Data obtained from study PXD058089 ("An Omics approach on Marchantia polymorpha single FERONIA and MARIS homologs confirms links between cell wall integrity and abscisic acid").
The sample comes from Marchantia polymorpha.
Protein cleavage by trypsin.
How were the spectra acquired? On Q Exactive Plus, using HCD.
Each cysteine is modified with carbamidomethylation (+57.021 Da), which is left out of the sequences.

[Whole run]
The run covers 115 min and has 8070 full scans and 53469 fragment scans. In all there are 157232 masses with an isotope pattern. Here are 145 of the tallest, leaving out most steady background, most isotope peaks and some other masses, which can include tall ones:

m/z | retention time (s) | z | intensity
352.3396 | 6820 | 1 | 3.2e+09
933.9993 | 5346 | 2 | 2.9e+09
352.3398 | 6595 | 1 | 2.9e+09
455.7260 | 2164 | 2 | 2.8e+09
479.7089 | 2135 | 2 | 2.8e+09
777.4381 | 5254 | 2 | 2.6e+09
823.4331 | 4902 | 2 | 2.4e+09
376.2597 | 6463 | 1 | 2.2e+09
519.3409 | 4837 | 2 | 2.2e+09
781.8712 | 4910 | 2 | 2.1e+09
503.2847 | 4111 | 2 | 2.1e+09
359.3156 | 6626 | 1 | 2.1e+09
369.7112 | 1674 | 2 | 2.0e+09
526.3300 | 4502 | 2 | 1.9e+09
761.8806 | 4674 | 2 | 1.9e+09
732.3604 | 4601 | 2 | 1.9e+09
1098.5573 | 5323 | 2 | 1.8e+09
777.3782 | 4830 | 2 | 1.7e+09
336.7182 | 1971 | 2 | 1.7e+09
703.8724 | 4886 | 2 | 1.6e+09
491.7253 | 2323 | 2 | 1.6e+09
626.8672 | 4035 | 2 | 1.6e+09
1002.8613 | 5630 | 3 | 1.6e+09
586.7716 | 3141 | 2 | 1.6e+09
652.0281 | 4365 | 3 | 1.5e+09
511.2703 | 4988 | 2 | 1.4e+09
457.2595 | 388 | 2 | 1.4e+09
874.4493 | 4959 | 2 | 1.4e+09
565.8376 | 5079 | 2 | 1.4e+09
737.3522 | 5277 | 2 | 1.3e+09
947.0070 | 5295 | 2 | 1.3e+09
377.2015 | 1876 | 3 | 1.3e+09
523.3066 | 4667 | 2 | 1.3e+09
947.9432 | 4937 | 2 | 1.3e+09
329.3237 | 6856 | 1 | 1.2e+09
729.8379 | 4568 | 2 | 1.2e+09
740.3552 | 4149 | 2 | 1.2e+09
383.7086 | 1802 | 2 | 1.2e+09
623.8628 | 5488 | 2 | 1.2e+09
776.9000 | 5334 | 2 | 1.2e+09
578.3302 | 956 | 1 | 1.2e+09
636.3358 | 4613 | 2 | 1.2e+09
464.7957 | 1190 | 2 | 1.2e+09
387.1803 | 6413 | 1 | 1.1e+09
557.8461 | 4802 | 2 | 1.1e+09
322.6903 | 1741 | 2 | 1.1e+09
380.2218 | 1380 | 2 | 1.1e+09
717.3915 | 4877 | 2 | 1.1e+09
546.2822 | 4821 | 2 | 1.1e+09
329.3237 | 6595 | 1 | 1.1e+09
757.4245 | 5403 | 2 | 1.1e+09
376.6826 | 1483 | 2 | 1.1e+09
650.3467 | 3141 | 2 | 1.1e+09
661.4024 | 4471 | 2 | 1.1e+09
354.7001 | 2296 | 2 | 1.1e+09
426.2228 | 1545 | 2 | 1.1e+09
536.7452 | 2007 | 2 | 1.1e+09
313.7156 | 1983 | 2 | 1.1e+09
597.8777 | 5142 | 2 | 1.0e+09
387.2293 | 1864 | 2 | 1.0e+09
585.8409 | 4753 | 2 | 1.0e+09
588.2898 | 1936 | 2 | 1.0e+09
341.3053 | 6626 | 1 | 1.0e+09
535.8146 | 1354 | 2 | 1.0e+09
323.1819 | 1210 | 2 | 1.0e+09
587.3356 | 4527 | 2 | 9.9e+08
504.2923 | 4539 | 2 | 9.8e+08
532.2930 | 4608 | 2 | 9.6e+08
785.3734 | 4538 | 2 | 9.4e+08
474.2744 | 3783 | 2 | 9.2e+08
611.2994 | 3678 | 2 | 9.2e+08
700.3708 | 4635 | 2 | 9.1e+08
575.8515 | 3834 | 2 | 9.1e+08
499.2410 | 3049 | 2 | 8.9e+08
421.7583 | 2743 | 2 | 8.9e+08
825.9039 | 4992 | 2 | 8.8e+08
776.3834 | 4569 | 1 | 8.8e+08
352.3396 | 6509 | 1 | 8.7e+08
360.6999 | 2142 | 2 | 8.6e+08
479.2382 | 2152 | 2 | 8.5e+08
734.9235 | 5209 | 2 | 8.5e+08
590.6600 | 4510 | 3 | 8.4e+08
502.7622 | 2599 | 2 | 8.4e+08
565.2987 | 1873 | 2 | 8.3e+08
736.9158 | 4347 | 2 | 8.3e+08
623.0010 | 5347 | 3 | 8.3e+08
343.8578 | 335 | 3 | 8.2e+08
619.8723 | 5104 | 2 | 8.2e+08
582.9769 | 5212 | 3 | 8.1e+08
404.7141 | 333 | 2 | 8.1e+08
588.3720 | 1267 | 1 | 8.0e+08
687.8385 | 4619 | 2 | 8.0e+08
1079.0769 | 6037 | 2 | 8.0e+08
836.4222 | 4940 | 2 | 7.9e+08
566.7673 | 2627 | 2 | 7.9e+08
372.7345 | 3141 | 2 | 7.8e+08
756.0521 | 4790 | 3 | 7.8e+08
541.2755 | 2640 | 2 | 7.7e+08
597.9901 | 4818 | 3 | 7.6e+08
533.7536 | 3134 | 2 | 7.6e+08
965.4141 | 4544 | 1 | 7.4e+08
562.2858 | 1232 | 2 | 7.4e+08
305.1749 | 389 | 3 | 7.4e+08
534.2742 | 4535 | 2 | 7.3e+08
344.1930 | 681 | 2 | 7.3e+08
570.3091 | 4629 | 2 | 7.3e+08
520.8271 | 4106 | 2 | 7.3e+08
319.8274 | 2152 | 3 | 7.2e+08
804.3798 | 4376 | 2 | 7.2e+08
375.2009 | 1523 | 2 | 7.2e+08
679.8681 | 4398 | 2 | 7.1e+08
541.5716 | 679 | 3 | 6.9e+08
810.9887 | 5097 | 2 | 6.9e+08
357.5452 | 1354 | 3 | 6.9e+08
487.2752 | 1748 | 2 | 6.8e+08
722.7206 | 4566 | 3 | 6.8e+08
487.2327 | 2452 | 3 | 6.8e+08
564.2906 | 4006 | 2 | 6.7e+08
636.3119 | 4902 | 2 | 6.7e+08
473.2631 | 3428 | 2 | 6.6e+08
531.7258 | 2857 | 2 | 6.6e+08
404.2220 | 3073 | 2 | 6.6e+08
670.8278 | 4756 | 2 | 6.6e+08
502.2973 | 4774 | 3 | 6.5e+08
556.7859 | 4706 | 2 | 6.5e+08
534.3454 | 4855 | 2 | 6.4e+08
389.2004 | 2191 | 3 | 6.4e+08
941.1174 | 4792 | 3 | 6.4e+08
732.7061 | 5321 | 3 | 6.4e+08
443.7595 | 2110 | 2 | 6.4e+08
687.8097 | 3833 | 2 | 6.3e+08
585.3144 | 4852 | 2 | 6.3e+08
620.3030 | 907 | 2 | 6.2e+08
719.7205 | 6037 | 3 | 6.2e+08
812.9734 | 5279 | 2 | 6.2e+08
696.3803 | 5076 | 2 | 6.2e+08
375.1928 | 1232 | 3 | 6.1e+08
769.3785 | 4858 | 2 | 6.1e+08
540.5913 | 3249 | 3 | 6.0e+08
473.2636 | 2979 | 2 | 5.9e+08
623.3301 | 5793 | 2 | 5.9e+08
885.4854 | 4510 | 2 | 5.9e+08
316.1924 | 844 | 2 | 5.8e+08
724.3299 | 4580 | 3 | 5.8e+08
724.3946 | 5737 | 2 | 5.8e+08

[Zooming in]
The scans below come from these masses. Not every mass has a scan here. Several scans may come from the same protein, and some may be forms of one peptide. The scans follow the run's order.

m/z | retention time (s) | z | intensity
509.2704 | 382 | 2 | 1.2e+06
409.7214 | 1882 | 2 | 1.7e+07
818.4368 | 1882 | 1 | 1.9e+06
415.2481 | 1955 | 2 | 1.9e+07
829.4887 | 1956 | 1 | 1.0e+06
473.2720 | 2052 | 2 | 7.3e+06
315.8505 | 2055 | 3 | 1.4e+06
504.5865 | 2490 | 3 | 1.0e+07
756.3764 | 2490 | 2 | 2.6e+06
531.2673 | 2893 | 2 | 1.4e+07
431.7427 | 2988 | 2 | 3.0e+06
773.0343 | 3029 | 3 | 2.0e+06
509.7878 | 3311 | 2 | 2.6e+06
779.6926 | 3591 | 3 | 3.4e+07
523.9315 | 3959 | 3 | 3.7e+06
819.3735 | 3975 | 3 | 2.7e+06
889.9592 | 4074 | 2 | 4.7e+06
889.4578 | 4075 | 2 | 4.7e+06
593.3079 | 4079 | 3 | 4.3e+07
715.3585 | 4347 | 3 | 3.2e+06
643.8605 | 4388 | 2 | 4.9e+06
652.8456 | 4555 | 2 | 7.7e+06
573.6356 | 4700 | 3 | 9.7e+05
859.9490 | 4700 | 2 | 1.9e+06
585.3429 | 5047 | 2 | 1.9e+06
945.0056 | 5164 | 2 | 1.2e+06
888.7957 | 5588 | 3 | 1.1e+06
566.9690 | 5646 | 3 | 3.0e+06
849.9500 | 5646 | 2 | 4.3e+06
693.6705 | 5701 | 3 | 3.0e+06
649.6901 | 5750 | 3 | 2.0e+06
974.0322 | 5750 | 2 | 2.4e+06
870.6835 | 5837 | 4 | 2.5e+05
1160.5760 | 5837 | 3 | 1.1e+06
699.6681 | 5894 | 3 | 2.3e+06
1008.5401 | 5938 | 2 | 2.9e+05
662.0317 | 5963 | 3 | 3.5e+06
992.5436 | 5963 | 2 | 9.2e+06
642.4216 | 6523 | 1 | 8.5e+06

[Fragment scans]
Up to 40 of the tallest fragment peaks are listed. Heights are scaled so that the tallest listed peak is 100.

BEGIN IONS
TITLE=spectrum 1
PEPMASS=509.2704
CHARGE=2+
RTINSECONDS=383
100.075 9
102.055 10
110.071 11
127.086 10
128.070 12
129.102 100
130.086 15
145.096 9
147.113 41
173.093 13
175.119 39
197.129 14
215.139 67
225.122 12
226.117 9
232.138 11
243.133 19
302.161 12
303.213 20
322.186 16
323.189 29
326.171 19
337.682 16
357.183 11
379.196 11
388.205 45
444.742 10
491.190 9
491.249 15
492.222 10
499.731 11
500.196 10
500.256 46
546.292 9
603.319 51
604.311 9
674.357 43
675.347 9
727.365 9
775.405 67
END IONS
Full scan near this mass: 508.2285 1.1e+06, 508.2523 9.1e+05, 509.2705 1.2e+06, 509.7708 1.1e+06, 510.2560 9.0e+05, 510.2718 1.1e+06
Peak identities: y(1) +R at 175.119 | y(2) +K at 303.213 | y(4) +NE at 546.292 | y(5) +G at 603.319 | y(5)^2 at 302.161 | y(6) +A at 674.357 | y(6)^2 at 337.682 | y(7) +T at 775.405 | y(7)^2 at 388.205 | y(8)^2 +L at 444.742 | b(2) +EL at 243.133 | y(7)-18^2 at 379.196 | b(2)-18 at 225.122 | b(3)-18 at 326.171 | a(1) at 102.055 | a(2) at 215.139 | TA-28 internal at 145.096 | TA internal at 173.093
Putative peptide: ELTAGNEKR, high, 99%

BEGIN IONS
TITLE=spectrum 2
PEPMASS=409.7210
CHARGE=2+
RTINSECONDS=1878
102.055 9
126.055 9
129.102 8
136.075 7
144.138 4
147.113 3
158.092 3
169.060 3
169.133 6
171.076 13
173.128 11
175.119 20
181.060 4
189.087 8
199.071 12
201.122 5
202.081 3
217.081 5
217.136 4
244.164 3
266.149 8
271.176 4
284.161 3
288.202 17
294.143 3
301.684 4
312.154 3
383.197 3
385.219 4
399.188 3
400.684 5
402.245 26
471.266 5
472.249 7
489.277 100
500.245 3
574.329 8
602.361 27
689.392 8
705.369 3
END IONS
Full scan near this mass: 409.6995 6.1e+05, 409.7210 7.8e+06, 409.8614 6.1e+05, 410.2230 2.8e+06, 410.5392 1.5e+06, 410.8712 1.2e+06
Peak identities: y(1) +R at 175.119 | y(2) +L at 288.202 | y(3) +N at 402.245 | y(4) +S at 489.277 | y(5) +L at 602.361 | y(5)^2 at 301.684 | y(6) +S at 689.392 | b(2) +ES at 217.081 | y(1)-17 at 158.092 | y(2)-17 at 271.176 | y(3)-17 at 385.219 | y(4)-18 at 471.266 | y(4)-17 at 472.249 | b(2)-18 at 199.071 | b(3)-18 at 312.154 | b(4)-18 at 399.188 | a(1) at 102.055 | a(2) at 189.087 | SL-28 internal at 173.128 | SL internal at 201.122 | SN internal at 202.081
Putative peptide: ESLSNLR, high, 99%

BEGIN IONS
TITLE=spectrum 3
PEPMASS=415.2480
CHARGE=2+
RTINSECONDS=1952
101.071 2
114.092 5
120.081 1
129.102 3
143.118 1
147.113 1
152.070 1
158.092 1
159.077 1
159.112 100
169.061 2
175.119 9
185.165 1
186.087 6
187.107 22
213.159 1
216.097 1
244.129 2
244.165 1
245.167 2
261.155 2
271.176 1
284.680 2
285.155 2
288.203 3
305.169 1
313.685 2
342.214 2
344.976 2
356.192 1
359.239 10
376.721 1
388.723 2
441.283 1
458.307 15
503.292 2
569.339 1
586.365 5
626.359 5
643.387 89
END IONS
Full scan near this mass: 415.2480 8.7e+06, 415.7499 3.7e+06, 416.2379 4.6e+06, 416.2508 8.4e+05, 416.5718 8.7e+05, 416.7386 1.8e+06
Peak identities: y(1) +R at 175.119 | y(2) +L at 288.203 | y(3) +A at 359.239 | y(4) +V at 458.307 | y(5) +Q at 586.365 | y(6) +G at 643.387 | b(2) +SV at 187.107 | b(3) +G at 244.129 | y(1)-17 at 158.092 | y(2)-17 at 271.176 | y(3)-17 at 342.214 | y(4)-17 at 441.283 | y(5)-17 at 569.339 | y(6)-17 at 626.359 | y(6)-17^2 at 313.685 | a(2) at 159.112 | GQ internal at 186.087 | VGQ internal at 285.155 | GQVA internal at 356.192 | imm Q at 101.071
Putative peptide: SVGQVALR, high, 99%

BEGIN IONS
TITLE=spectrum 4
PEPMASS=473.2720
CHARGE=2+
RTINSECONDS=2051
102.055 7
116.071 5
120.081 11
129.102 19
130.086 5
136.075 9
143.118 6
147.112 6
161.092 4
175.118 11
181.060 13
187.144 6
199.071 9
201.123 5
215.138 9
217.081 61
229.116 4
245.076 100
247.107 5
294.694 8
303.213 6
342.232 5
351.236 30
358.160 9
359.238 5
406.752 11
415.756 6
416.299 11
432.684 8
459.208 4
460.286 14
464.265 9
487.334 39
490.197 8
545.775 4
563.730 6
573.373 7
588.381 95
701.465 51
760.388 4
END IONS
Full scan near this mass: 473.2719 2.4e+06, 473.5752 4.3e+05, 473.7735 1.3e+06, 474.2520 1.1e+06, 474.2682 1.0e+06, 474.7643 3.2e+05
Peak identities: y(1) +K at 147.112 | y(2) +R at 303.213 | y(3) +L at 416.299 | y(4) +A at 487.334 | y(5) +T at 588.381 | y(5)^2 at 294.694 | y(6) +L at 701.465 | y(6)^2 at 351.236 | y(7)^2 +E at 415.756 | b(2) +DE at 245.076 | b(3) +L at 358.160 | b(4) +T at 459.208 | y(1)-18 at 129.102 | y(1)-17 at 130.086 | y(6)-18^2 at 342.232 | y(7)-18^2 at 406.752 | a(2) at 217.081 | p-18^2 at 464.265 | LT-28 internal at 187.144 | LT internal at 215.138 | imm E at 102.055
Putative peptide: DELTALRK, high, 99%

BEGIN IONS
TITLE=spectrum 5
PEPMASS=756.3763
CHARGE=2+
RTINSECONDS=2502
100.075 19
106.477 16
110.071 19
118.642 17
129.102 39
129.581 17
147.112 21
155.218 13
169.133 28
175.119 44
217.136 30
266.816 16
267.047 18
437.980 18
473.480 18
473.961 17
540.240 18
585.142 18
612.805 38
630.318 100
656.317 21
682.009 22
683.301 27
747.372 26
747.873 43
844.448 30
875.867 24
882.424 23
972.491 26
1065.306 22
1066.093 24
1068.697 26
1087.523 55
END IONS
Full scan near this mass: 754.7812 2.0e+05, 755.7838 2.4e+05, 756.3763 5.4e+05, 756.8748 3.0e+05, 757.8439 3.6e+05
Peak identities: y(1) +R at 175.119 | y(6) at 630.318 | y(8) +TI at 844.448 | y(10) +DQ at 1087.523 | y(11)^2 +H at 612.805 | y(12)^2 +S at 656.317 | b(5) at 540.240 | b(8) +QTI at 882.424 | p-18^2 at 747.372 | imm H at 110.071 | p-18^2+i at 747.873
Putative peptide: LSSHDQTIPGVSDR, high, 99%

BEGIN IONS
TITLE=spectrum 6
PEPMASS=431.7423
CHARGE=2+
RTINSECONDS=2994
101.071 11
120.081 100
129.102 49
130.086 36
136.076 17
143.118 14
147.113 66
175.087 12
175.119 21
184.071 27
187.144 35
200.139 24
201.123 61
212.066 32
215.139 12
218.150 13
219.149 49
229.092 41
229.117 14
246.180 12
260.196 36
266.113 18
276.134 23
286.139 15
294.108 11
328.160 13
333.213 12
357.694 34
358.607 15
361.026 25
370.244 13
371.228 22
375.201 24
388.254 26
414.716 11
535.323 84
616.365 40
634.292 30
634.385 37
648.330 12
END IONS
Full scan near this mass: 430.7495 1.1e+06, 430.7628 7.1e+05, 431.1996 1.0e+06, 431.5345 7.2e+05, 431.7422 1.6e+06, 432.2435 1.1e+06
Peak identities: y(1) +K at 147.113 | y(2) +L at 260.196 | y(3) +Q at 388.254 | y(4) +F at 535.323 | y(5) +V at 634.385 | b(2) +NN at 229.092 | b(3) +V at 328.160 | y(1)-18 at 129.102 | y(1)-17 at 130.086 | y(3)-18 at 370.244 | y(3)-17 at 371.228 | b(2)-17 at 212.066 | FQ internal at 276.134 | VFQ internal at 375.201 | imm Q at 101.071 | imm F at 120.081
Putative peptide: NNVFQLK, high, 99%

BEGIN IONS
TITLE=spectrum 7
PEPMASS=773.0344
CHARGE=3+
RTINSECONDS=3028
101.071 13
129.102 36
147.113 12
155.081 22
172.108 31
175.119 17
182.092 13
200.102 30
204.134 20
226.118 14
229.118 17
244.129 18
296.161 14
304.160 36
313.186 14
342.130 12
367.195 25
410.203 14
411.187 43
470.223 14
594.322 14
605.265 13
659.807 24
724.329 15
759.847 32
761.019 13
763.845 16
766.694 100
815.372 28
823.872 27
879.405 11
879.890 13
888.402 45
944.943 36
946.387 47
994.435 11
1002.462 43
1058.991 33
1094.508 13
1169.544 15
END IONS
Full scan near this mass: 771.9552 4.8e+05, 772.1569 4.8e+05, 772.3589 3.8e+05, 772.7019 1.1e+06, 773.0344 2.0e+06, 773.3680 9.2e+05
Peak identities: y(1) +K at 147.113 | y(2) +G at 204.134 | y(3) +Y at 367.195 | y(5) +VQ at 594.322 | y(12)^2 at 659.807 | y(13)^2 +E at 724.329 | y(14)^2 +A at 759.847 | y(15)^2 +Q at 823.872 | y(16)^2 +E at 888.402 | y(17)^2 +L at 944.943 | y(18)^2 +D at 1002.462 | y(19)^2 +L at 1058.991 | y(20)^2 +A at 1094.508 | b(2) +QA at 200.102 | b(3) +L at 313.186 | y(1)-18 at 129.102 | y(15)-17^2 at 815.372 | y(16)-18^2 at 879.405 | y(16)-17^2 at 879.890 | b(2)-18 at 182.092 | b(3)-17 at 296.161 | b(4)-18 at 410.203 | b(4)-17 at 411.187 | a(1) at 101.071 | a(2) at 172.108 | p-18^3 at 766.694 | LD internal at 229.118
Putative peptide: QALDLEQAEGGSHRDDVQYGK at M+1, high, 99%

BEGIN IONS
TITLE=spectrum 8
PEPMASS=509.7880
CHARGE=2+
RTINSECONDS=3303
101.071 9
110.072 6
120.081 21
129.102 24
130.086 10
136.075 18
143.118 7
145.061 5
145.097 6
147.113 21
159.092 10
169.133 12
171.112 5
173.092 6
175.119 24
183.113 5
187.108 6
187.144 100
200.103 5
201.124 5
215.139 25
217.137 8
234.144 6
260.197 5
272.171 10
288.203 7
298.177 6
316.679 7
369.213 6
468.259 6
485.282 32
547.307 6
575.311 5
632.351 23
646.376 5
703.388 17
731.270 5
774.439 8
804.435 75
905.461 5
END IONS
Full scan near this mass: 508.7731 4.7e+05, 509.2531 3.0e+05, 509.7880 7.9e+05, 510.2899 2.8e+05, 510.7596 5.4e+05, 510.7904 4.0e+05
Peak identities: y(1) +R at 175.119 | y(4) +PVN at 485.282 | y(5) +F at 632.351 | y(5)^2 at 316.679 | y(6) +A at 703.388 | y(7) +T at 804.435 | b(2) +TI at 215.139 | y(4)-17 at 468.259 | b(3)-18 at 298.177 | b(4)-18 at 369.213 | a(2) at 187.144 | TA-28 internal at 145.097 | TA internal at 173.092 | imm F at 120.081
Putative peptide: TITAFPVNR, high, 99%

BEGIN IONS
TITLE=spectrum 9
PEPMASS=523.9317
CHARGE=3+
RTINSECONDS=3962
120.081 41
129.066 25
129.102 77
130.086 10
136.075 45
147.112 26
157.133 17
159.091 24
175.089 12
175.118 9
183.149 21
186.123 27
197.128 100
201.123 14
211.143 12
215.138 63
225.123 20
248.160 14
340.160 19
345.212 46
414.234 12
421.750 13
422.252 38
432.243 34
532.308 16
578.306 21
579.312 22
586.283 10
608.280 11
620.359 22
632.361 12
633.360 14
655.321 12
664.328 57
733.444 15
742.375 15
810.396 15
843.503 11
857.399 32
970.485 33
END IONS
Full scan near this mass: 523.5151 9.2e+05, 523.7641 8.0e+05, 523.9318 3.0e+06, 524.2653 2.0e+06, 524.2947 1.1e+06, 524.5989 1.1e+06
Peak identities: y(1) +K at 147.112 | y(2) +T at 248.160 | y(3) +P at 345.212 | y(4) +S at 432.243 | y(5) +F at 579.312 | y(6) +Y at 742.375 | y(7) +D at 857.399 | y(8) +I at 970.485 | y(10)^2 +GK at 578.306 | y(12)^2 +GD at 664.328 | y(1)-18 at 129.102 | y(1)-17 at 130.086 | y(4)-18 at 414.234 | y(12)-18^2 at 655.321 | b(2)-18 at 225.123 | b(8)-18 at 810.396 | a(2) at 215.138 | GK internal at 186.123 | imm F at 120.081 | imm Y at 136.075
Putative peptide: EIGDGKIDYFSPTK, high, 99%

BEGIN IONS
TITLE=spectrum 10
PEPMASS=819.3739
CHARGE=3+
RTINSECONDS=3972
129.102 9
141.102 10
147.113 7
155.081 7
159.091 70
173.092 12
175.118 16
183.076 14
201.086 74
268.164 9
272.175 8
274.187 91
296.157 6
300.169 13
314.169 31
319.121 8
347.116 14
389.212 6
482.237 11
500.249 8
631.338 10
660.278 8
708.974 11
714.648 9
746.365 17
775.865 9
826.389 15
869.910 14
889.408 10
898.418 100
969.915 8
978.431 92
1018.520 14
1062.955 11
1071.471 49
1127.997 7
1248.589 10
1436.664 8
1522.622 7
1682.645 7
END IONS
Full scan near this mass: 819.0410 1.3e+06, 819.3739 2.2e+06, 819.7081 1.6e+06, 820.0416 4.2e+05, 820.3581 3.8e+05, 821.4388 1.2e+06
Peak identities: no ion series assigned
Putative peptide: unidentified

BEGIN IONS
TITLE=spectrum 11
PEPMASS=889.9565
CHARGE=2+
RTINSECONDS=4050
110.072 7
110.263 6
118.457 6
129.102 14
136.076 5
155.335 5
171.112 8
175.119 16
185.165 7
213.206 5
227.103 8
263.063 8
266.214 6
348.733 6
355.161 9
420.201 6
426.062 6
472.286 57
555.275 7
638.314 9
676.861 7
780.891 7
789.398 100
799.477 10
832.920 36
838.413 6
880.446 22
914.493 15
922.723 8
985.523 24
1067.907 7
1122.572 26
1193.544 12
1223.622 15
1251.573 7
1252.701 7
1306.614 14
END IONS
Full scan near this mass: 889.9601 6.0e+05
Peak identities: y(1) +R at 175.119 | y(4) +PSL at 472.286 | y(7) +DVI at 799.477 | y(8) +D at 914.493 | y(9) +A at 985.523 | y(10) +H at 1122.572 | y(11) +T at 1223.622 | y(14)^2 +PEQ at 789.398 | y(15)^2 +S at 832.920 | b(5) at 555.275 | b(11) at 1193.544 | b(12) +I at 1306.614 | y(14)-17^2 at 780.891 | b(6)-18 at 638.314 | p-18^2 at 880.446 | PE internal at 227.103 | PEQ internal at 355.161 | imm H at 110.072
Putative peptide: LSPEQTHADDVIPSLR at M+1, high, 99%

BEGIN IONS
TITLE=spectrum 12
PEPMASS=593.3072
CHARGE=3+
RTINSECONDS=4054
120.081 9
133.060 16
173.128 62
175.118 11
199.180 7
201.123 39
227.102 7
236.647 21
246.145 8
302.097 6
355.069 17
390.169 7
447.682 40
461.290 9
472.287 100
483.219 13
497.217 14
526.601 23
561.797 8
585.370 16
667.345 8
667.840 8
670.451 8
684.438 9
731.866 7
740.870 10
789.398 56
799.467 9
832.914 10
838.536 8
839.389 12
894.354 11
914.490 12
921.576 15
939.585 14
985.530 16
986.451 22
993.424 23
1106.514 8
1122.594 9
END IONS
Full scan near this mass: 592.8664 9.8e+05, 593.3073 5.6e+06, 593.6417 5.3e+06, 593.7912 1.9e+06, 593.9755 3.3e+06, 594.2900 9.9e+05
Peak identities: y(1) +R at 175.118 | y(4) +PSL at 472.287 | y(4)^2 at 236.647 | y(5) +I at 585.370 | y(6) +V at 684.438 | y(7) +D at 799.467 | y(8) +D at 914.490 | y(9) +A at 985.530 | y(10) +H at 1122.594 | y(10)^2 at 561.797 | y(13)^2 +EQT at 740.870 | y(14)^2 +P at 789.398 | y(14)^3 at 526.601 | y(15)^2 +S at 832.914 | b(2) +LS at 201.123 | y(12)-18^2 at 667.345 | y(12)-17^2 at 667.840 | y(13)-18^2 at 731.866 | a(2) at 173.128 | PE internal at 227.102 | ADD internal at 302.097
Putative peptide: LSPEQTHADDVIPSLR, high, 99%

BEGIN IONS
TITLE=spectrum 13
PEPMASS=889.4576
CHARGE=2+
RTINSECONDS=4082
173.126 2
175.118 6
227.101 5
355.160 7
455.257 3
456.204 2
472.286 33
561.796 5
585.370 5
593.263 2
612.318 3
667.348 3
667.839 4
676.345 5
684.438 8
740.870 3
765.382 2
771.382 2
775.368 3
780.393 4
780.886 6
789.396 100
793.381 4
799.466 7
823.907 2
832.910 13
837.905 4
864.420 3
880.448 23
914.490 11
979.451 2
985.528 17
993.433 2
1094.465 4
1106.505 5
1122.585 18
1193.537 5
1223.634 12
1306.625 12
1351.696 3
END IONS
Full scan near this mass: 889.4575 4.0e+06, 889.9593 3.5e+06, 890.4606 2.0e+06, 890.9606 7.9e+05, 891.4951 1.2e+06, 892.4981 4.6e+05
Same neutral mass as scan 12, at another charge and at about the same time. Shared peaks include scan 12's y(7), y(8), y(9), y(10), y(10)^2, y(13)^2, y(14)^2 and y(15)^2.
Peak identities: y(1) +R at 175.118 | y(4) +PSL at 472.286 | y(5) +I at 585.370 | y(6) +V at 684.438 | y(7) +D at 799.466 | y(8) +D at 914.490 | y(9) +A at 985.528 | y(10) +H at 1122.585 | y(10)^2 at 561.796 | y(11) +T at 1223.634 | y(11)^2 at 612.318 | y(12) +Q at 1351.696 | y(12)^2 at 676.345 | y(13)^2 +E at 740.870 | y(14)^2 +P at 789.396 | y(15)^2 +S at 832.910 | b(7) at 793.381 | b(8) +A at 864.420 | b(9) +D at 979.451 | b(10) +D at 1094.465 | b(11) +V at 1193.537 | b(12) +I at 1306.625 | y(4)-17 at 455.257 | y(12)-18^2 at 667.348 | y(12)-17^2 at 667.839 | y(14)-18^2 at 780.393 | y(14)-17^2 at 780.886 | y(15)-18^2 at 823.907 | b(7)-18 at 775.368 | a(2) at 173.126 | a(7) at 765.382 | p-18^2 at 880.448 | PE internal at 227.101 | PEQ internal at 355.160 | PEQT internal at 456.204 | PEQTH internal at 593.263
Putative peptide: LSPEQTHADDVIPSLR, high, 99%

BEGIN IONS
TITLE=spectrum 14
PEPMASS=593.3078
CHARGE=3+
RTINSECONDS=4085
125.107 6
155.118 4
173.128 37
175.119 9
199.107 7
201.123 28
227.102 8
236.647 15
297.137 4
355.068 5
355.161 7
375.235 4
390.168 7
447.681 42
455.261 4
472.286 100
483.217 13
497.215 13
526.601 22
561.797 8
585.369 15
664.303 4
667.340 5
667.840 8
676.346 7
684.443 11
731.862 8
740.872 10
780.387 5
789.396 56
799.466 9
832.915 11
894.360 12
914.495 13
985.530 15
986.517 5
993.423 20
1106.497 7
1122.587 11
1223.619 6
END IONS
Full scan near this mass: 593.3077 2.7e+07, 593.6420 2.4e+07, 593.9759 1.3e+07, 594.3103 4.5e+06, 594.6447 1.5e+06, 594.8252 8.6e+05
Same neutral mass as scan 13, at another charge and at about the same time. Recurring here: that scan's y(8), y(9), y(10), y(10)^2, y(12)^2, y(13)^2, y(14)^2 and y(15)^2.
Peak identities: y(1) +R at 175.119 | y(3) +SL at 375.235 | y(4) +P at 472.286 | y(4)^2 at 236.647 | y(5) +I at 585.369 | y(6) +V at 684.443 | y(7) +D at 799.466 | y(8) +D at 914.495 | y(9) +A at 985.530 | y(10) +H at 1122.587 | y(10)^2 at 561.797 | y(12)^2 +QT at 676.346 | y(13)^2 +E at 740.872 | y(14)^2 +P at 789.396 | y(14)^3 at 526.601 | y(15)^2 +S at 832.915 | b(2) +LS at 201.123 | y(4)-17 at 455.261 | y(12)-18^2 at 667.340 | y(12)-17^2 at 667.840 | y(13)-18^2 at 731.862 | y(14)-18^2 at 780.387 | a(2) at 173.128 | PE-28 internal at 199.107 | PE internal at 227.102 | PEQ internal at 355.161 | PEQTHA internal at 664.303
Putative peptide: LSPEQTHADDVIPSLR, high, 99%

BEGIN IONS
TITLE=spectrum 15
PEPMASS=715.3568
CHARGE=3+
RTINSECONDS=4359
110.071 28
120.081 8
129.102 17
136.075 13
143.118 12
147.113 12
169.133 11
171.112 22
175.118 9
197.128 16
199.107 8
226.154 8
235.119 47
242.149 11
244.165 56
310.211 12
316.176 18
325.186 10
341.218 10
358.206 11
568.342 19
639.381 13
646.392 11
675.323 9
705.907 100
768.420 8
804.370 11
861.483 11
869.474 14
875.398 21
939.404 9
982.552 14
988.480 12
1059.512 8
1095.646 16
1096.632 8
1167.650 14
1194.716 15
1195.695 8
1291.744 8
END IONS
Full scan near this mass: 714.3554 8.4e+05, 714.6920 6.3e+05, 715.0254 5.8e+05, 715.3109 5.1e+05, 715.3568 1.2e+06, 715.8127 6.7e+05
Peak identities: no ion series assigned
Putative peptide: no reliable match

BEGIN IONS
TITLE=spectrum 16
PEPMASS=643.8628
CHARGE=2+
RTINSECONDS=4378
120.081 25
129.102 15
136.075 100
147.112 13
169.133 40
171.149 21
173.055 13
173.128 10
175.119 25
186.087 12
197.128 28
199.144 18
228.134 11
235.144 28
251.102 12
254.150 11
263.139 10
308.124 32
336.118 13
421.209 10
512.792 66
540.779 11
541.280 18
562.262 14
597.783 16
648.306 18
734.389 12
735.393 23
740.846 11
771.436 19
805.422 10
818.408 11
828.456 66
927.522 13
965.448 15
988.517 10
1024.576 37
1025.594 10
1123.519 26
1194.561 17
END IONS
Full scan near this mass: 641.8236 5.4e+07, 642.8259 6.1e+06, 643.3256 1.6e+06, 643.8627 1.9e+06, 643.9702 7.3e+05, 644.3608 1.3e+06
Peak identities: y(1) +R at 175.119 | y(7) at 771.436 | y(8) +G at 828.456 | y(9) +V at 927.522 | y(10) +P at 1024.576 | y(10)^2 at 512.792 | b(2) +VY at 263.139 | a(2) at 235.144 | PV-28 internal at 169.133 | PV internal at 197.128 | PVG internal at 254.150 | imm Y at 136.075
Putative peptide: VYPVGPLESAVR, medium, 75%

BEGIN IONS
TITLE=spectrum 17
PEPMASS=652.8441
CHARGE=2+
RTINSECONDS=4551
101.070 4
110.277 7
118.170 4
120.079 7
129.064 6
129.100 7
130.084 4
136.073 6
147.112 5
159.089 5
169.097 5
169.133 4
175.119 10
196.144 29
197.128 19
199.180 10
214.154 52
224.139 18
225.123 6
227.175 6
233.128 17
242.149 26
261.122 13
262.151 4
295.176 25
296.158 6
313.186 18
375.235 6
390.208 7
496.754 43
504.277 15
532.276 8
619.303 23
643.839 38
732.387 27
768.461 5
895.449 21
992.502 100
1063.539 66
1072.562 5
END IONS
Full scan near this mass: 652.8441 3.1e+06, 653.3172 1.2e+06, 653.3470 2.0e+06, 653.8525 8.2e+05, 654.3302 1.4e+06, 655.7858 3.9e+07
Peak identities: y(1) +R at 175.119 | y(2) +S at 262.151 | y(3) +L at 375.235 | y(4) +E at 504.277 | y(5) +D at 619.303 | y(6) +I at 732.387 | y(7) +Y at 895.449 | y(8) +P at 992.502 | y(8)^2 at 496.754 | y(9) +A at 1063.539 | y(9)^2 at 532.276 | b(2) +QI at 242.149 | b(3) +A at 313.186 | b(2)-18 at 224.139 | b(2)-17 at 225.123 | b(3)-18 at 295.176 | b(3)-17 at 296.158 | a(1) at 101.070 | a(2) at 214.154 | p-18^2 at 643.839 | AP internal at 169.097 | PY-28 internal at 233.128 | PY internal at 261.122 | imm Y at 136.073
Putative peptide: QIAPYIDELSR, high, 99%

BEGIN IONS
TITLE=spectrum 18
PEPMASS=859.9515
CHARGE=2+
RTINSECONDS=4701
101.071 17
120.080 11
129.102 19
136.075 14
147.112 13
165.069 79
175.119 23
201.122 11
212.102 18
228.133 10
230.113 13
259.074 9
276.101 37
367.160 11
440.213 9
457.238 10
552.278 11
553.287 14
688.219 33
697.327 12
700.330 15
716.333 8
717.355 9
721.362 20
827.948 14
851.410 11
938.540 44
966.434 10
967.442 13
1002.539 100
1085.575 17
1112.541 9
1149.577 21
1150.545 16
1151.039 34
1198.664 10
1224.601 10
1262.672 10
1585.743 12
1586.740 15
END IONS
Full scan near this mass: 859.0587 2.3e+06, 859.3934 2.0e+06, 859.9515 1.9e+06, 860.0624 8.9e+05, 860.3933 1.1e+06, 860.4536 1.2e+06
Peak identities: y(1) +R at 175.119 | y(7) at 721.362 | y(10) +PAI at 1002.539 | y(11) +M(ox) at 1149.577 | y(12) +L at 1262.672 | b(2) +LN at 228.133 | b(5) +TGA at 457.238 | b(7) +LM(ox) at 717.355 | y(10)-64 at 938.540 | y(11)-64 at 1085.575 | y(12)-64 at 1198.664 | b(5)-17 at 440.213 | b(7)-17 at 700.330 | p-64^2 at 827.948 | TGA-18 internal at 212.102 | TGA internal at 230.113
Putative peptide: LNTGALM(ox)PAIALGM(ox)SAR, fairly high, 90%

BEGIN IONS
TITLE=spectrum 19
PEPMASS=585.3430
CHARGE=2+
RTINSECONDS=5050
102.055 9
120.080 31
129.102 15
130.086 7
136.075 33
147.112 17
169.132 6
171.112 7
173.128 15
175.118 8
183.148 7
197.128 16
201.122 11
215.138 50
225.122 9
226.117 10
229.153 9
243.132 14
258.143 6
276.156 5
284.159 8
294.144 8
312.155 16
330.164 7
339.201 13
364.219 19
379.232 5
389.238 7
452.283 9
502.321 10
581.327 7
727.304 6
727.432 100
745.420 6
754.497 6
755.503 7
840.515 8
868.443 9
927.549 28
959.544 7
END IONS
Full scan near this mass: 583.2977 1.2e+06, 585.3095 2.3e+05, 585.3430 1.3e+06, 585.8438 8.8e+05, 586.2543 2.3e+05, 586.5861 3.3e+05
Peak identities: y(1) +K at 147.112 | y(2) +E at 276.156 | y(3) +L at 389.238 | y(4) +L at 502.321 | y(6) +PQ at 727.432 | y(6)^2 at 364.219 | y(7) +L at 840.515 | y(8) +S at 927.549 | b(2) +EL at 243.132 | b(3) +S at 330.164 | y(1)-18 at 129.102 | y(1)-17 at 130.086 | y(2)-18 at 258.143 | b(2)-18 at 225.122 | b(3)-18 at 312.155 | a(1) at 102.055 | a(2) at 215.138 | LS-28 internal at 173.128 | LS internal at 201.122 | PQ internal at 226.117 | LPQ internal at 339.201 | LPQL internal at 452.283 | PQLLE internal at 581.327
Putative peptide: ELSLPQLLEK, high, 99%

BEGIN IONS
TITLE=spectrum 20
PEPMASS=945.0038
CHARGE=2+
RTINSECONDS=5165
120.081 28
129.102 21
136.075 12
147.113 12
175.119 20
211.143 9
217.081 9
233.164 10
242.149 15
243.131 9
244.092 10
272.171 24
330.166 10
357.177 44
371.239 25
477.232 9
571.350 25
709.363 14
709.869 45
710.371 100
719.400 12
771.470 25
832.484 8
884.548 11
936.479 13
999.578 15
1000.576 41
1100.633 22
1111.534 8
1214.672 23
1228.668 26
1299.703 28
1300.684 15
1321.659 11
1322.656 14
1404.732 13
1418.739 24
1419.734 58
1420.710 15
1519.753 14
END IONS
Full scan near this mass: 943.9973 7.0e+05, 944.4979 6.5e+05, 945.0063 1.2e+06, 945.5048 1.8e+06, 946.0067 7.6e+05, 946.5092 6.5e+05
Peak identities: y(1) +R at 175.119 | y(7) at 719.400 | y(8) +L at 832.484 | y(10) +PA at 1000.576 | y(13) +GGN at 1228.668 | y(14) +A at 1299.703 | b(4) at 477.232 | a(2) at 233.164 | p-17^2 at 936.479 | LAG internal at 242.149 | ISE internal at 330.166 | imm F at 120.081
Putative peptide: FISELAGGNPALSGLSLSR, fairly high, 90%

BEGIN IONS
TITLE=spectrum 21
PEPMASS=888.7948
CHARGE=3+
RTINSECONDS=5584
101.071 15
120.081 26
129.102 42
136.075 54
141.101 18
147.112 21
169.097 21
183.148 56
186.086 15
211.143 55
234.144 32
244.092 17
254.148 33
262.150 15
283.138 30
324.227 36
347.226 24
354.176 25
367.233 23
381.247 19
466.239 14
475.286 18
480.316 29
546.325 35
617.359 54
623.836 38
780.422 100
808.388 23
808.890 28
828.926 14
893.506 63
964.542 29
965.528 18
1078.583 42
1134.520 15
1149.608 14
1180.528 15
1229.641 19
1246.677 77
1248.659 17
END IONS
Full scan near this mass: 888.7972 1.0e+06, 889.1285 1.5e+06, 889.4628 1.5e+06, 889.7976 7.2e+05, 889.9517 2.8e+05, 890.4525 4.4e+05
Peak identities: y(1) +K at 147.112 | y(2) +S at 234.144 | y(3) +I at 347.226 | y(4) +Q at 475.286 | y(5) +A at 546.325 | y(6) +A at 617.359 | y(7) +Y at 780.422 | y(8) +L at 893.506 | y(9) +A at 964.542 | y(10) +N at 1078.583 | y(12) +PA at 1246.677 | y(12)^2 at 623.836 | b(3) +GVP at 254.148 | b(4) +I at 367.233 | b(5) +I at 480.316 | y(12)-17 at 1229.641 | a(2) at 129.102 | PA-28 internal at 141.101 | PA internal at 169.097 | PI-28 internal at 183.148 | AN internal at 186.086 | PI internal at 211.143 | DQ internal at 244.092 | PAN internal at 283.138 | PII internal at 324.227 | PANA internal at 354.176 | imm Q at 101.071 | imm Y at 136.075
Putative peptide: GVPIISWSTYADQPANALYAAQISK, high, 99%

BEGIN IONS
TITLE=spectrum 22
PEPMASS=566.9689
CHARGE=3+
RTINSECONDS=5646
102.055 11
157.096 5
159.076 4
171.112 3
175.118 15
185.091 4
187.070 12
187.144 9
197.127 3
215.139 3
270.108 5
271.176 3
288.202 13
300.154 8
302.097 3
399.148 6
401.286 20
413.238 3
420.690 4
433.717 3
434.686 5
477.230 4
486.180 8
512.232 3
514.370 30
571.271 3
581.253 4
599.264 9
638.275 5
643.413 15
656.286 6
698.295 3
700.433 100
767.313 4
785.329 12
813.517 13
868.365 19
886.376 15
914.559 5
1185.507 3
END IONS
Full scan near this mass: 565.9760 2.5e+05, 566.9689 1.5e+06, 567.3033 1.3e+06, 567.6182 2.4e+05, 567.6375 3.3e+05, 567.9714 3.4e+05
Peak identities: y(1) +R at 175.118 | y(2) +I at 288.202 | y(3) +L at 401.286 | y(4) +L at 514.370 | y(5) +E at 643.413 | y(6) +G at 700.433 | y(7) +L at 813.517 | y(8) +T at 914.559 | b(2) +SP at 185.091 | b(5) +DGE at 486.180 | b(6) +L at 599.264 | b(7) +G at 656.286 | b(8) +E at 785.329 | b(9) +T at 886.376 | y(2)-17 at 271.176 | b(6)-18 at 581.253 | b(7)-18 at 638.275 | b(8)-18 at 767.313 | b(9)-18 at 868.365 | a(2) at 157.096 | a(6) at 571.271 | GE-28 internal at 159.076 | LG internal at 171.112 | GE internal at 187.070 | TL-28 internal at 187.144 | TL-18 internal at 197.127 | TL internal at 215.139 | PDG internal at 270.108 | GEL internal at 300.154 | DGE internal at 302.097 | PDGE internal at 399.148 | LGEL internal at 413.238 | PDGEL internal at 512.232 | imm E at 102.055
Putative peptide: SPDGELGETLGELLIR, high, 99%

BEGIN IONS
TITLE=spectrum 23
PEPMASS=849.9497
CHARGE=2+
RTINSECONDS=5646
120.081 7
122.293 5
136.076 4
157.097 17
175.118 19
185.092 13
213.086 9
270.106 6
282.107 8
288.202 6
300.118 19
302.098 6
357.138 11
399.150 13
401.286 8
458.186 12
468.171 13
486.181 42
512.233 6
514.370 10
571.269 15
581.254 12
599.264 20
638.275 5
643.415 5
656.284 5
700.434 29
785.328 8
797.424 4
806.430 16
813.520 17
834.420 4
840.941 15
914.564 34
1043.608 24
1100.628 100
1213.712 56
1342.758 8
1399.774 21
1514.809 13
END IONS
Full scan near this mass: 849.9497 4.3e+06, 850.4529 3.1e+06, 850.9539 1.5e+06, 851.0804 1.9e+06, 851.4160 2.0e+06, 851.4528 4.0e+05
The same neutral mass as scan 22, in a different charge state and at about the same time. Shared peaks include scan 22's y(1), y(2), y(3), y(4), y(5), y(6), y(7) and y(8).
Peak identities: y(1) +R at 175.118 | y(2) +I at 288.202 | y(3) +L at 401.286 | y(4) +L at 514.370 | y(5) +E at 643.415 | y(6) +G at 700.434 | y(7) +L at 813.520 | y(8) +T at 914.564 | y(9) +E at 1043.608 | y(10) +G at 1100.628 | y(11) +L at 1213.712 | y(12) +E at 1342.758 | y(13) +G at 1399.774 | y(14) +D at 1514.809 | y(15)^2 +P at 806.430 | b(2) +SP at 185.092 | b(3) +D at 300.118 | b(4) +G at 357.138 | b(5) +E at 486.181 | b(6) +L at 599.264 | b(7) +G at 656.284 | b(8) +E at 785.328 | y(15)-18^2 at 797.424 | b(3)-18 at 282.107 | b(5)-18 at 468.171 | b(6)-18 at 581.254 | b(7)-18 at 638.275 | a(2) at 157.097 | a(5) at 458.186 | a(6) at 571.269 | p-18^2 at 840.941 | PD internal at 213.086 | PDG internal at 270.106 | DGE internal at 302.098 | PDGE internal at 399.150 | PDGEL internal at 512.233
Putative peptide: SPDGELGETLGELLIR, high, 99%

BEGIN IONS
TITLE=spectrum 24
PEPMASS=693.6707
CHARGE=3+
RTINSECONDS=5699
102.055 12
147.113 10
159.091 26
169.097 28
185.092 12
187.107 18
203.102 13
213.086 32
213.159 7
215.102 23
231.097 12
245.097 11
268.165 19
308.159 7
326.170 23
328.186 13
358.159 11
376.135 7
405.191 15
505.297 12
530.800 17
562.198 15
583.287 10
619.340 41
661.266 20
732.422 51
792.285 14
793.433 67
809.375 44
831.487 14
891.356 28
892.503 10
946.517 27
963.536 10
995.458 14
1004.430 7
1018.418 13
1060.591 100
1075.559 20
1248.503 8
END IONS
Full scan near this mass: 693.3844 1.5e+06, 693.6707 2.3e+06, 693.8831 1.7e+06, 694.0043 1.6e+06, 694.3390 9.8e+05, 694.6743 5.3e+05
Peak identities: y(1) +K at 147.113 | y(5) at 505.297 | y(6) +N at 619.340 | y(7) +L at 732.422 | y(8) +V at 831.487 | y(9) +D at 946.517 | y(10) +E at 1075.559 | b(2) +TE at 231.097 | b(7) at 792.285 | b(8) +V at 891.356 | b(9) +L at 1004.430 | b(11) +ED at 1248.503 | b(2)-18 at 213.086 | a(2) at 203.102 | DVL internal at 328.186 | LED internal at 358.159 | PMM(ox) internal at 376.135 | PMM(ox)GE internal at 562.198 | PMM(ox)GEV internal at 661.266 | imm E at 102.055
Putative peptide: TEPMM(ox)GEVLEDVLNSGTIK, low, 55%; alternatively TEPM(ox)MGEVLEDVLNSGTIK, low, 45%
Same sequence; the site is what is uncertain.

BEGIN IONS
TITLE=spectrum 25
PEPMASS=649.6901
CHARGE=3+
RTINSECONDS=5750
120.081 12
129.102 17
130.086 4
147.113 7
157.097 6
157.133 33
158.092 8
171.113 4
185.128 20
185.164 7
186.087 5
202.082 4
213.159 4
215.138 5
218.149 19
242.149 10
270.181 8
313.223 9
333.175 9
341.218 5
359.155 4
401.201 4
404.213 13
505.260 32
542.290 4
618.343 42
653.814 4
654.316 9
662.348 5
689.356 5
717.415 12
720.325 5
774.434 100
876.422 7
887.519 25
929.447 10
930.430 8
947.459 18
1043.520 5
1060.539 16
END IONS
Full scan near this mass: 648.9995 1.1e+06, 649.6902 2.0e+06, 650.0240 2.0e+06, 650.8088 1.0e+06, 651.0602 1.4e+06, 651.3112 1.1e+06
Peak identities: y(1) +K at 147.113 | y(2) +A at 218.149 | y(3) +D at 333.175 | y(4) +A at 404.213 | y(5) +T at 505.260 | y(6) +I at 618.343 | y(7) +V at 717.415 | y(8) +G at 774.434 | y(9) +L at 887.519 | b(2) +AI at 185.128 | b(3) +G at 242.149 | b(4) +V at 341.218 | b(6) +SN at 542.290 | b(7) +F at 689.356 | b(10) +GSN at 947.459 | b(11) +L at 1060.539 | y(1)-18 at 129.102 | y(1)-17 at 130.086 | b(10)-18 at 929.447 | b(10)-17 at 930.430 | b(11)-17 at 1043.520 | a(2) at 157.133 | a(4) at 313.223 | GV internal at 157.097 | IG internal at 171.113 | VI-28 internal at 185.164 | SN internal at 202.082 | VI internal at 213.159 | IT internal at 215.138 | IGV internal at 270.181 | TADA internal at 359.155 | ITAD internal at 401.201 | imm F at 120.081
Putative peptide: AIGVSNFGSNLLGVITADAK, high, 99%

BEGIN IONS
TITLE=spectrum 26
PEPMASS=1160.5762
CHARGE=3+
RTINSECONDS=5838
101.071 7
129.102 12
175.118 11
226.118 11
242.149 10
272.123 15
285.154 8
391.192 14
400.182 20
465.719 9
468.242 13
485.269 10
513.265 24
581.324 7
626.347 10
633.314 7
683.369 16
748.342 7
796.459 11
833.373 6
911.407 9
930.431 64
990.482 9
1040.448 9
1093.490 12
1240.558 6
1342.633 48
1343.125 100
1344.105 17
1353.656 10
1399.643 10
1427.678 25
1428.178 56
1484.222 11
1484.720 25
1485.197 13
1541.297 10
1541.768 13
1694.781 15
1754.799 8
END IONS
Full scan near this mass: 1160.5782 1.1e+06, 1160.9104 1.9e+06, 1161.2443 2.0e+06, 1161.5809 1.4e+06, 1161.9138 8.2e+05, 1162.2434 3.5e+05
Peak identities: y(1) +R at 175.118 | y(3) +SE at 391.192 | y(7) at 833.373 | y(8) +P at 930.431 | y(8)^2 at 465.719 | y(9) +Y at 1093.490 | y(10) +F at 1240.558 | y(11) +L at 1353.656 | y(14) +PED at 1694.781 | y(23)^2 at 1342.633 | y(25)^2 +GL at 1427.678 | y(26)^2 +L at 1484.222 | b(3) +DGV at 272.123 | b(4) +Q at 400.182 | b(5) +L at 513.265 | b(6) +L at 626.347 | b(7) +G at 683.369 | b(8) +L at 796.459 | a(5) at 485.269 | PQ internal at 226.118 | QL internal at 242.149 | GVQ internal at 285.154 | imm Q at 101.071 | y(23)^2+i at 1343.125 | y(25)^2+i at 1428.178 | y(26)^2+i at 1484.720
Putative peptide: DGVQLLGLPQDLTGYSKPEDLFYPPMVDSER, fairly high, 90%

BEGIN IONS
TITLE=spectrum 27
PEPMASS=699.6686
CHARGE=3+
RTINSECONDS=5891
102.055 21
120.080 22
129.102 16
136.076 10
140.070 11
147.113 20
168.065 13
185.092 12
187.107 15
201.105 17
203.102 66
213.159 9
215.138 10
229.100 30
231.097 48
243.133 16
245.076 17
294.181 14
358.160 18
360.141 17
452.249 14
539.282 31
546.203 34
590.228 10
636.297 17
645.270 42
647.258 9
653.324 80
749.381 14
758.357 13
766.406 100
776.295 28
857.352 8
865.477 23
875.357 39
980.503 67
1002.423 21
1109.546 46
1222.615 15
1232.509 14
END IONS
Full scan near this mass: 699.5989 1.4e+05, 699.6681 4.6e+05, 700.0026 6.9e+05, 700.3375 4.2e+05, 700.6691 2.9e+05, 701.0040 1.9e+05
Peak identities: y(1) +K at 147.113 | y(2) +F at 294.181 | y(4) +GT at 452.249 | y(5) +S at 539.282 | y(6) +N at 653.324 | y(7) +L at 766.406 | y(8) +V at 865.477 | y(9) +D at 980.503 | y(10) +E at 1109.546 | b(2) +TE at 231.097 | b(5) +PMM at 590.228 | b(7) +GE at 776.295 | b(8) +V at 875.357 | b(11) +LED at 1232.509 | y(1)-18 at 129.102 | y(6)-17 at 636.297 | y(7)-17 at 749.381 | b(8)-18 at 857.352 | a(2) at 203.102 | PM-28 internal at 201.105 | VL internal at 213.159 | LE-28 internal at 215.138 | PM internal at 229.100 | LE internal at 243.133 | ED internal at 245.076 | LED internal at 358.160 | PMM internal at 360.141 | PMMGE internal at 546.203 | PMMGEV internal at 645.270 | imm E at 102.055 | imm F at 120.080
Putative peptide: TEPMMGEVLEDVLNSGTFK, high, 99%

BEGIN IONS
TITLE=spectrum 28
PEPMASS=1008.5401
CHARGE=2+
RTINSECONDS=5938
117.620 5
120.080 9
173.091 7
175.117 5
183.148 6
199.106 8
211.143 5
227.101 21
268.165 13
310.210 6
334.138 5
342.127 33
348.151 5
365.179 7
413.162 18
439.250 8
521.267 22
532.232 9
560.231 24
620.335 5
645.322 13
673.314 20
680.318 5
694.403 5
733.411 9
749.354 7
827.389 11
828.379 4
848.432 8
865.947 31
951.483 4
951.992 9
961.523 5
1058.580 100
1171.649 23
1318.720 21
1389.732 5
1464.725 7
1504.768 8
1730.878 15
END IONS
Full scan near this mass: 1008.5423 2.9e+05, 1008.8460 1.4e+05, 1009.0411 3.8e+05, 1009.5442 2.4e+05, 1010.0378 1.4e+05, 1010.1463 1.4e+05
Peak identities: y(2) +W(diox)K at 365.179 | y(4) +GV at 521.267 | y(5) +V at 620.335 | y(6) +L at 733.411 | y(8) +LD at 961.523 | y(9) +P at 1058.580 | y(11) +FL at 1318.720 | y(15) at 1730.878 | y(15)^2 at 865.947 | b(2) +AT at 173.091 | y(2)-17 at 348.151 | b(3)-18 at 268.165 | b(7)-18 at 680.318 | b(8)-18 at 827.389 | IP-28 internal at 183.148 | PE-28 internal at 199.106 | IP internal at 211.143 | PE internal at 227.101 | DAF internal at 334.138 | PED internal at 342.127 | PEDA internal at 413.162 | LPLD internal at 439.250 | PEDAF internal at 560.231 | PEDAFL internal at 673.314 | imm F at 120.080
Putative peptide: ATIPEDAFLPLDLVGVW(diox)K, fairly high, 90%

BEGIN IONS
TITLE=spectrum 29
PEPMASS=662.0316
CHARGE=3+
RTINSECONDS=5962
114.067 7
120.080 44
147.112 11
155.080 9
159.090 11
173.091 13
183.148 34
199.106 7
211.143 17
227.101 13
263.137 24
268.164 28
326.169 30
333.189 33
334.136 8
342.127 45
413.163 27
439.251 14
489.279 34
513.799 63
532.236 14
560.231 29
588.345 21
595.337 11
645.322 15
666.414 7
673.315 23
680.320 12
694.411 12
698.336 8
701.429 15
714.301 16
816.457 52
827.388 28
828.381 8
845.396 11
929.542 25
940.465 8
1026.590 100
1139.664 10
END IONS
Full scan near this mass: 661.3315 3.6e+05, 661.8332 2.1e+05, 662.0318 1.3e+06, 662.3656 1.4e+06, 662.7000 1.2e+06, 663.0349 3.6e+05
Relative to scan 28, the neutral mass is about 31.99 Da lighter. Recurring here: that scan's b(2). Shifted by that mass: that scan's y(2) to 333.189, y(4) to 489.279, y(5) to 588.345, y(6) to 701.429, y(8) to 929.542.
Peak identities: y(1) +K at 147.112 | y(2) +W at 333.189 | y(4) +GV at 489.279 | y(5) +V at 588.345 | y(6) +L at 701.429 | y(7) +D at 816.457 | y(8) +L at 929.542 | y(9) +P at 1026.590 | y(9)^2 at 513.799 | y(10) +L at 1139.664 | b(2) +AT at 173.091 | b(7) at 698.336 | b(8) +F at 845.396 | b(2)-18 at 155.080 | b(3)-18 at 268.164 | b(7)-18 at 680.320 | b(8)-18 at 827.388 | b(9)-18 at 940.465 | IP-28 internal at 183.148 | PE-28 internal at 199.106 | IP internal at 211.143 | PE internal at 227.101 | PLD internal at 326.169 | DAF internal at 334.136 | PED internal at 342.127 | PEDA internal at 413.163 | LPLD internal at 439.251 | PEDAF internal at 560.231 | PLDLVG internal at 595.337 | PEDAFL internal at 673.315 | imm F at 120.080 | imm W at 159.090
Putative peptide: ATIPEDAFLPLDLVGVWK, high, 99%

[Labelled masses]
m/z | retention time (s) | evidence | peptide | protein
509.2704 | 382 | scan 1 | ELTAGNEKR | Nicastrin (A0A176WLV2)
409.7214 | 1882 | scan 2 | ESLSNLR | NADP-dependent oxidoreductase domain-containing protein (A0AAF6BXX0)
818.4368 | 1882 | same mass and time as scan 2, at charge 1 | ESLSNLR | NADP-dependent oxidoreductase domain-containing protein (A0AAF6BXX0)
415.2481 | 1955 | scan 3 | SVGQVALR | a variant or close relative of NADP-dependent oxidoreductase domain-containing protein (A0AAF6BXX0)
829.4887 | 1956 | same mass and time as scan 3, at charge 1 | SVGQVALR | a variant or close relative of NADP-dependent oxidoreductase domain-containing protein (A0AAF6BXX0)
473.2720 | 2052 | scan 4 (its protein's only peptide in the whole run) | DELTALRK | Uncharacterized protein (A0A176W323) (rests on one peptide)
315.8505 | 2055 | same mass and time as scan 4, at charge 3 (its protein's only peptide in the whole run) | DELTALRK | Uncharacterized protein (A0A176W323) (rests on one peptide)
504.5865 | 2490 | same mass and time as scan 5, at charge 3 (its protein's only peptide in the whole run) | LSSHDQTIPGVSDR | K Homology domain-containing protein (A0AAF6BQ01) (rests on one peptide)
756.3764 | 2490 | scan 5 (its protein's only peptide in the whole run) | LSSHDQTIPGVSDR | K Homology domain-containing protein (A0AAF6BQ01) (rests on one peptide)
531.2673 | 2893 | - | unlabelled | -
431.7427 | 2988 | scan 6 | NNVFQLK | RPS1
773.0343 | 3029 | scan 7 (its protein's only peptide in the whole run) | QALDLEQAEGGSHRDDVQYGK at M+1 | DOD-type homing endonuclease domain-containing protein (A0AAF6BHC0) (rests on one peptide)
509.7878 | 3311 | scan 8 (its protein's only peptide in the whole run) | TITAFPVNR | RRM domain-containing protein (A0A176WBG2) (rests on one peptide)
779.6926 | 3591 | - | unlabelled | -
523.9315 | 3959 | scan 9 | EIGDGKIDYFSPTK | RPS1
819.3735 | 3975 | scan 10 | unlabelled | -
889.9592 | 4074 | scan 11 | LSPEQTHADDVIPSLR at M+1 | NADP-dependent oxidoreductase domain-containing protein (A0AAF6BXX0)
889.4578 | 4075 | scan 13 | LSPEQTHADDVIPSLR | NADP-dependent oxidoreductase domain-containing protein (A0AAF6BXX0)
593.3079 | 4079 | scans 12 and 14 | LSPEQTHADDVIPSLR | NADP-dependent oxidoreductase domain-containing protein (A0AAF6BXX0)
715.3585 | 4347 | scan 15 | unlabelled | -
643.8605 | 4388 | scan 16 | VYPVGPLESAVR (uncertain) | Glycosyltransferase (A0A176VLZ7), if the peptide is right
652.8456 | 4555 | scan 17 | QIAPYIDELSR | Nicastrin (A0A176WLV2)
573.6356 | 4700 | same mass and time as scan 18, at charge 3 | LNTGALM(ox)PAIALGM(ox)SAR | NADP-dependent oxidoreductase domain-containing protein (A0AAF6BXX0)
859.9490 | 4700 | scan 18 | LNTGALM(ox)PAIALGM(ox)SAR | NADP-dependent oxidoreductase domain-containing protein (A0AAF6BXX0)
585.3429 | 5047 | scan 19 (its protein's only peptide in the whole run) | ELSLPQLLEK | Probable RNA polymerase II nuclear localization protein SLC7A6OS (A0A176W3S5) (rests on one peptide)
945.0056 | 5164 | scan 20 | FISELAGGNPALSGLSLSR | Nicastrin (A0A176WLV2)
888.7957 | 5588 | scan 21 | GVPIISWSTYADQPANALYAAQISK | Glycosyltransferase (A0A176VLZ7)
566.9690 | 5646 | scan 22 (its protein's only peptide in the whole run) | SPDGELGETLGELLIR | Phospholipase D (A0A2R6W160) (rests on one peptide)
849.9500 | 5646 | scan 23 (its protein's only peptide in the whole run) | SPDGELGETLGELLIR | Phospholipase D (A0A2R6W160) (rests on one peptide)
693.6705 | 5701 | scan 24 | TEPMM(ox)GEVLEDVLNSGTIK (site uncertain) | NADP-dependent oxidoreductase domain-containing protein (A0AAF6BXX0)
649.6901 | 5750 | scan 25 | AIGVSNFGSNLLGVITADAK | NADP-dependent oxidoreductase domain-containing protein (A0AAF6BXX0)
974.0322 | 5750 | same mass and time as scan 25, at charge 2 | AIGVSNFGSNLLGVITADAK | NADP-dependent oxidoreductase domain-containing protein (A0AAF6BXX0)
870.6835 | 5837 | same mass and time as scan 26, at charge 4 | DGVQLLGLPQDLTGYSKPEDLFYPPMVDSER | Glycosyltransferase (A0A176VLZ7)
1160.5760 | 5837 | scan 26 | DGVQLLGLPQDLTGYSKPEDLFYPPMVDSER | Glycosyltransferase (A0A176VLZ7)
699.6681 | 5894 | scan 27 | TEPMMGEVLEDVLNSGTFK | a variant or close relative of NADP-dependent oxidoreductase domain-containing protein (A0AAF6BXX0)
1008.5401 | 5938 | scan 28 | ATIPEDAFLPLDLVGVW(diox)K | NADP-dependent oxidoreductase domain-containing protein (A0AAF6BXX0)
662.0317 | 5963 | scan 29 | ATIPEDAFLPLDLVGVWK | NADP-dependent oxidoreductase domain-containing protein (A0AAF6BXX0)
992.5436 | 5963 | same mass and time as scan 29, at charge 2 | ATIPEDAFLPLDLVGVWK | NADP-dependent oxidoreductase domain-containing protein (A0AAF6BXX0)
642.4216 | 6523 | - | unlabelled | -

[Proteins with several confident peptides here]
- Scans 1, 17 and 20: 3 peptides of Nicastrin (AXG93_4142s1040, A0A176WLV2). These scans cover residues 142-150, 277-295 and 809-819 of its 834 residues.
- Scans 2, 3, 11, 12, 13, 14, 18, 24, 25, 27, 28 and 29: 8 peptides of NADP-dependent oxidoreductase domain-containing protein (Mp_7g09850, A0AAF6BXX0) or of its close relatives.
- Scans 6 and 9: 2 peptides of Small ribosomal subunit protein bS1m (RPS1, P26863). These scans cover residues 164-177 and 246-252 of its 270 residues.
- Scans 21 and 26: 2 peptides of Glycosyltransferase (AXG93_2712s1000, A0A176VLZ7). These scans cover residues 62-92 and 368-392 of its 455 residues. Scan 16 may belong here too.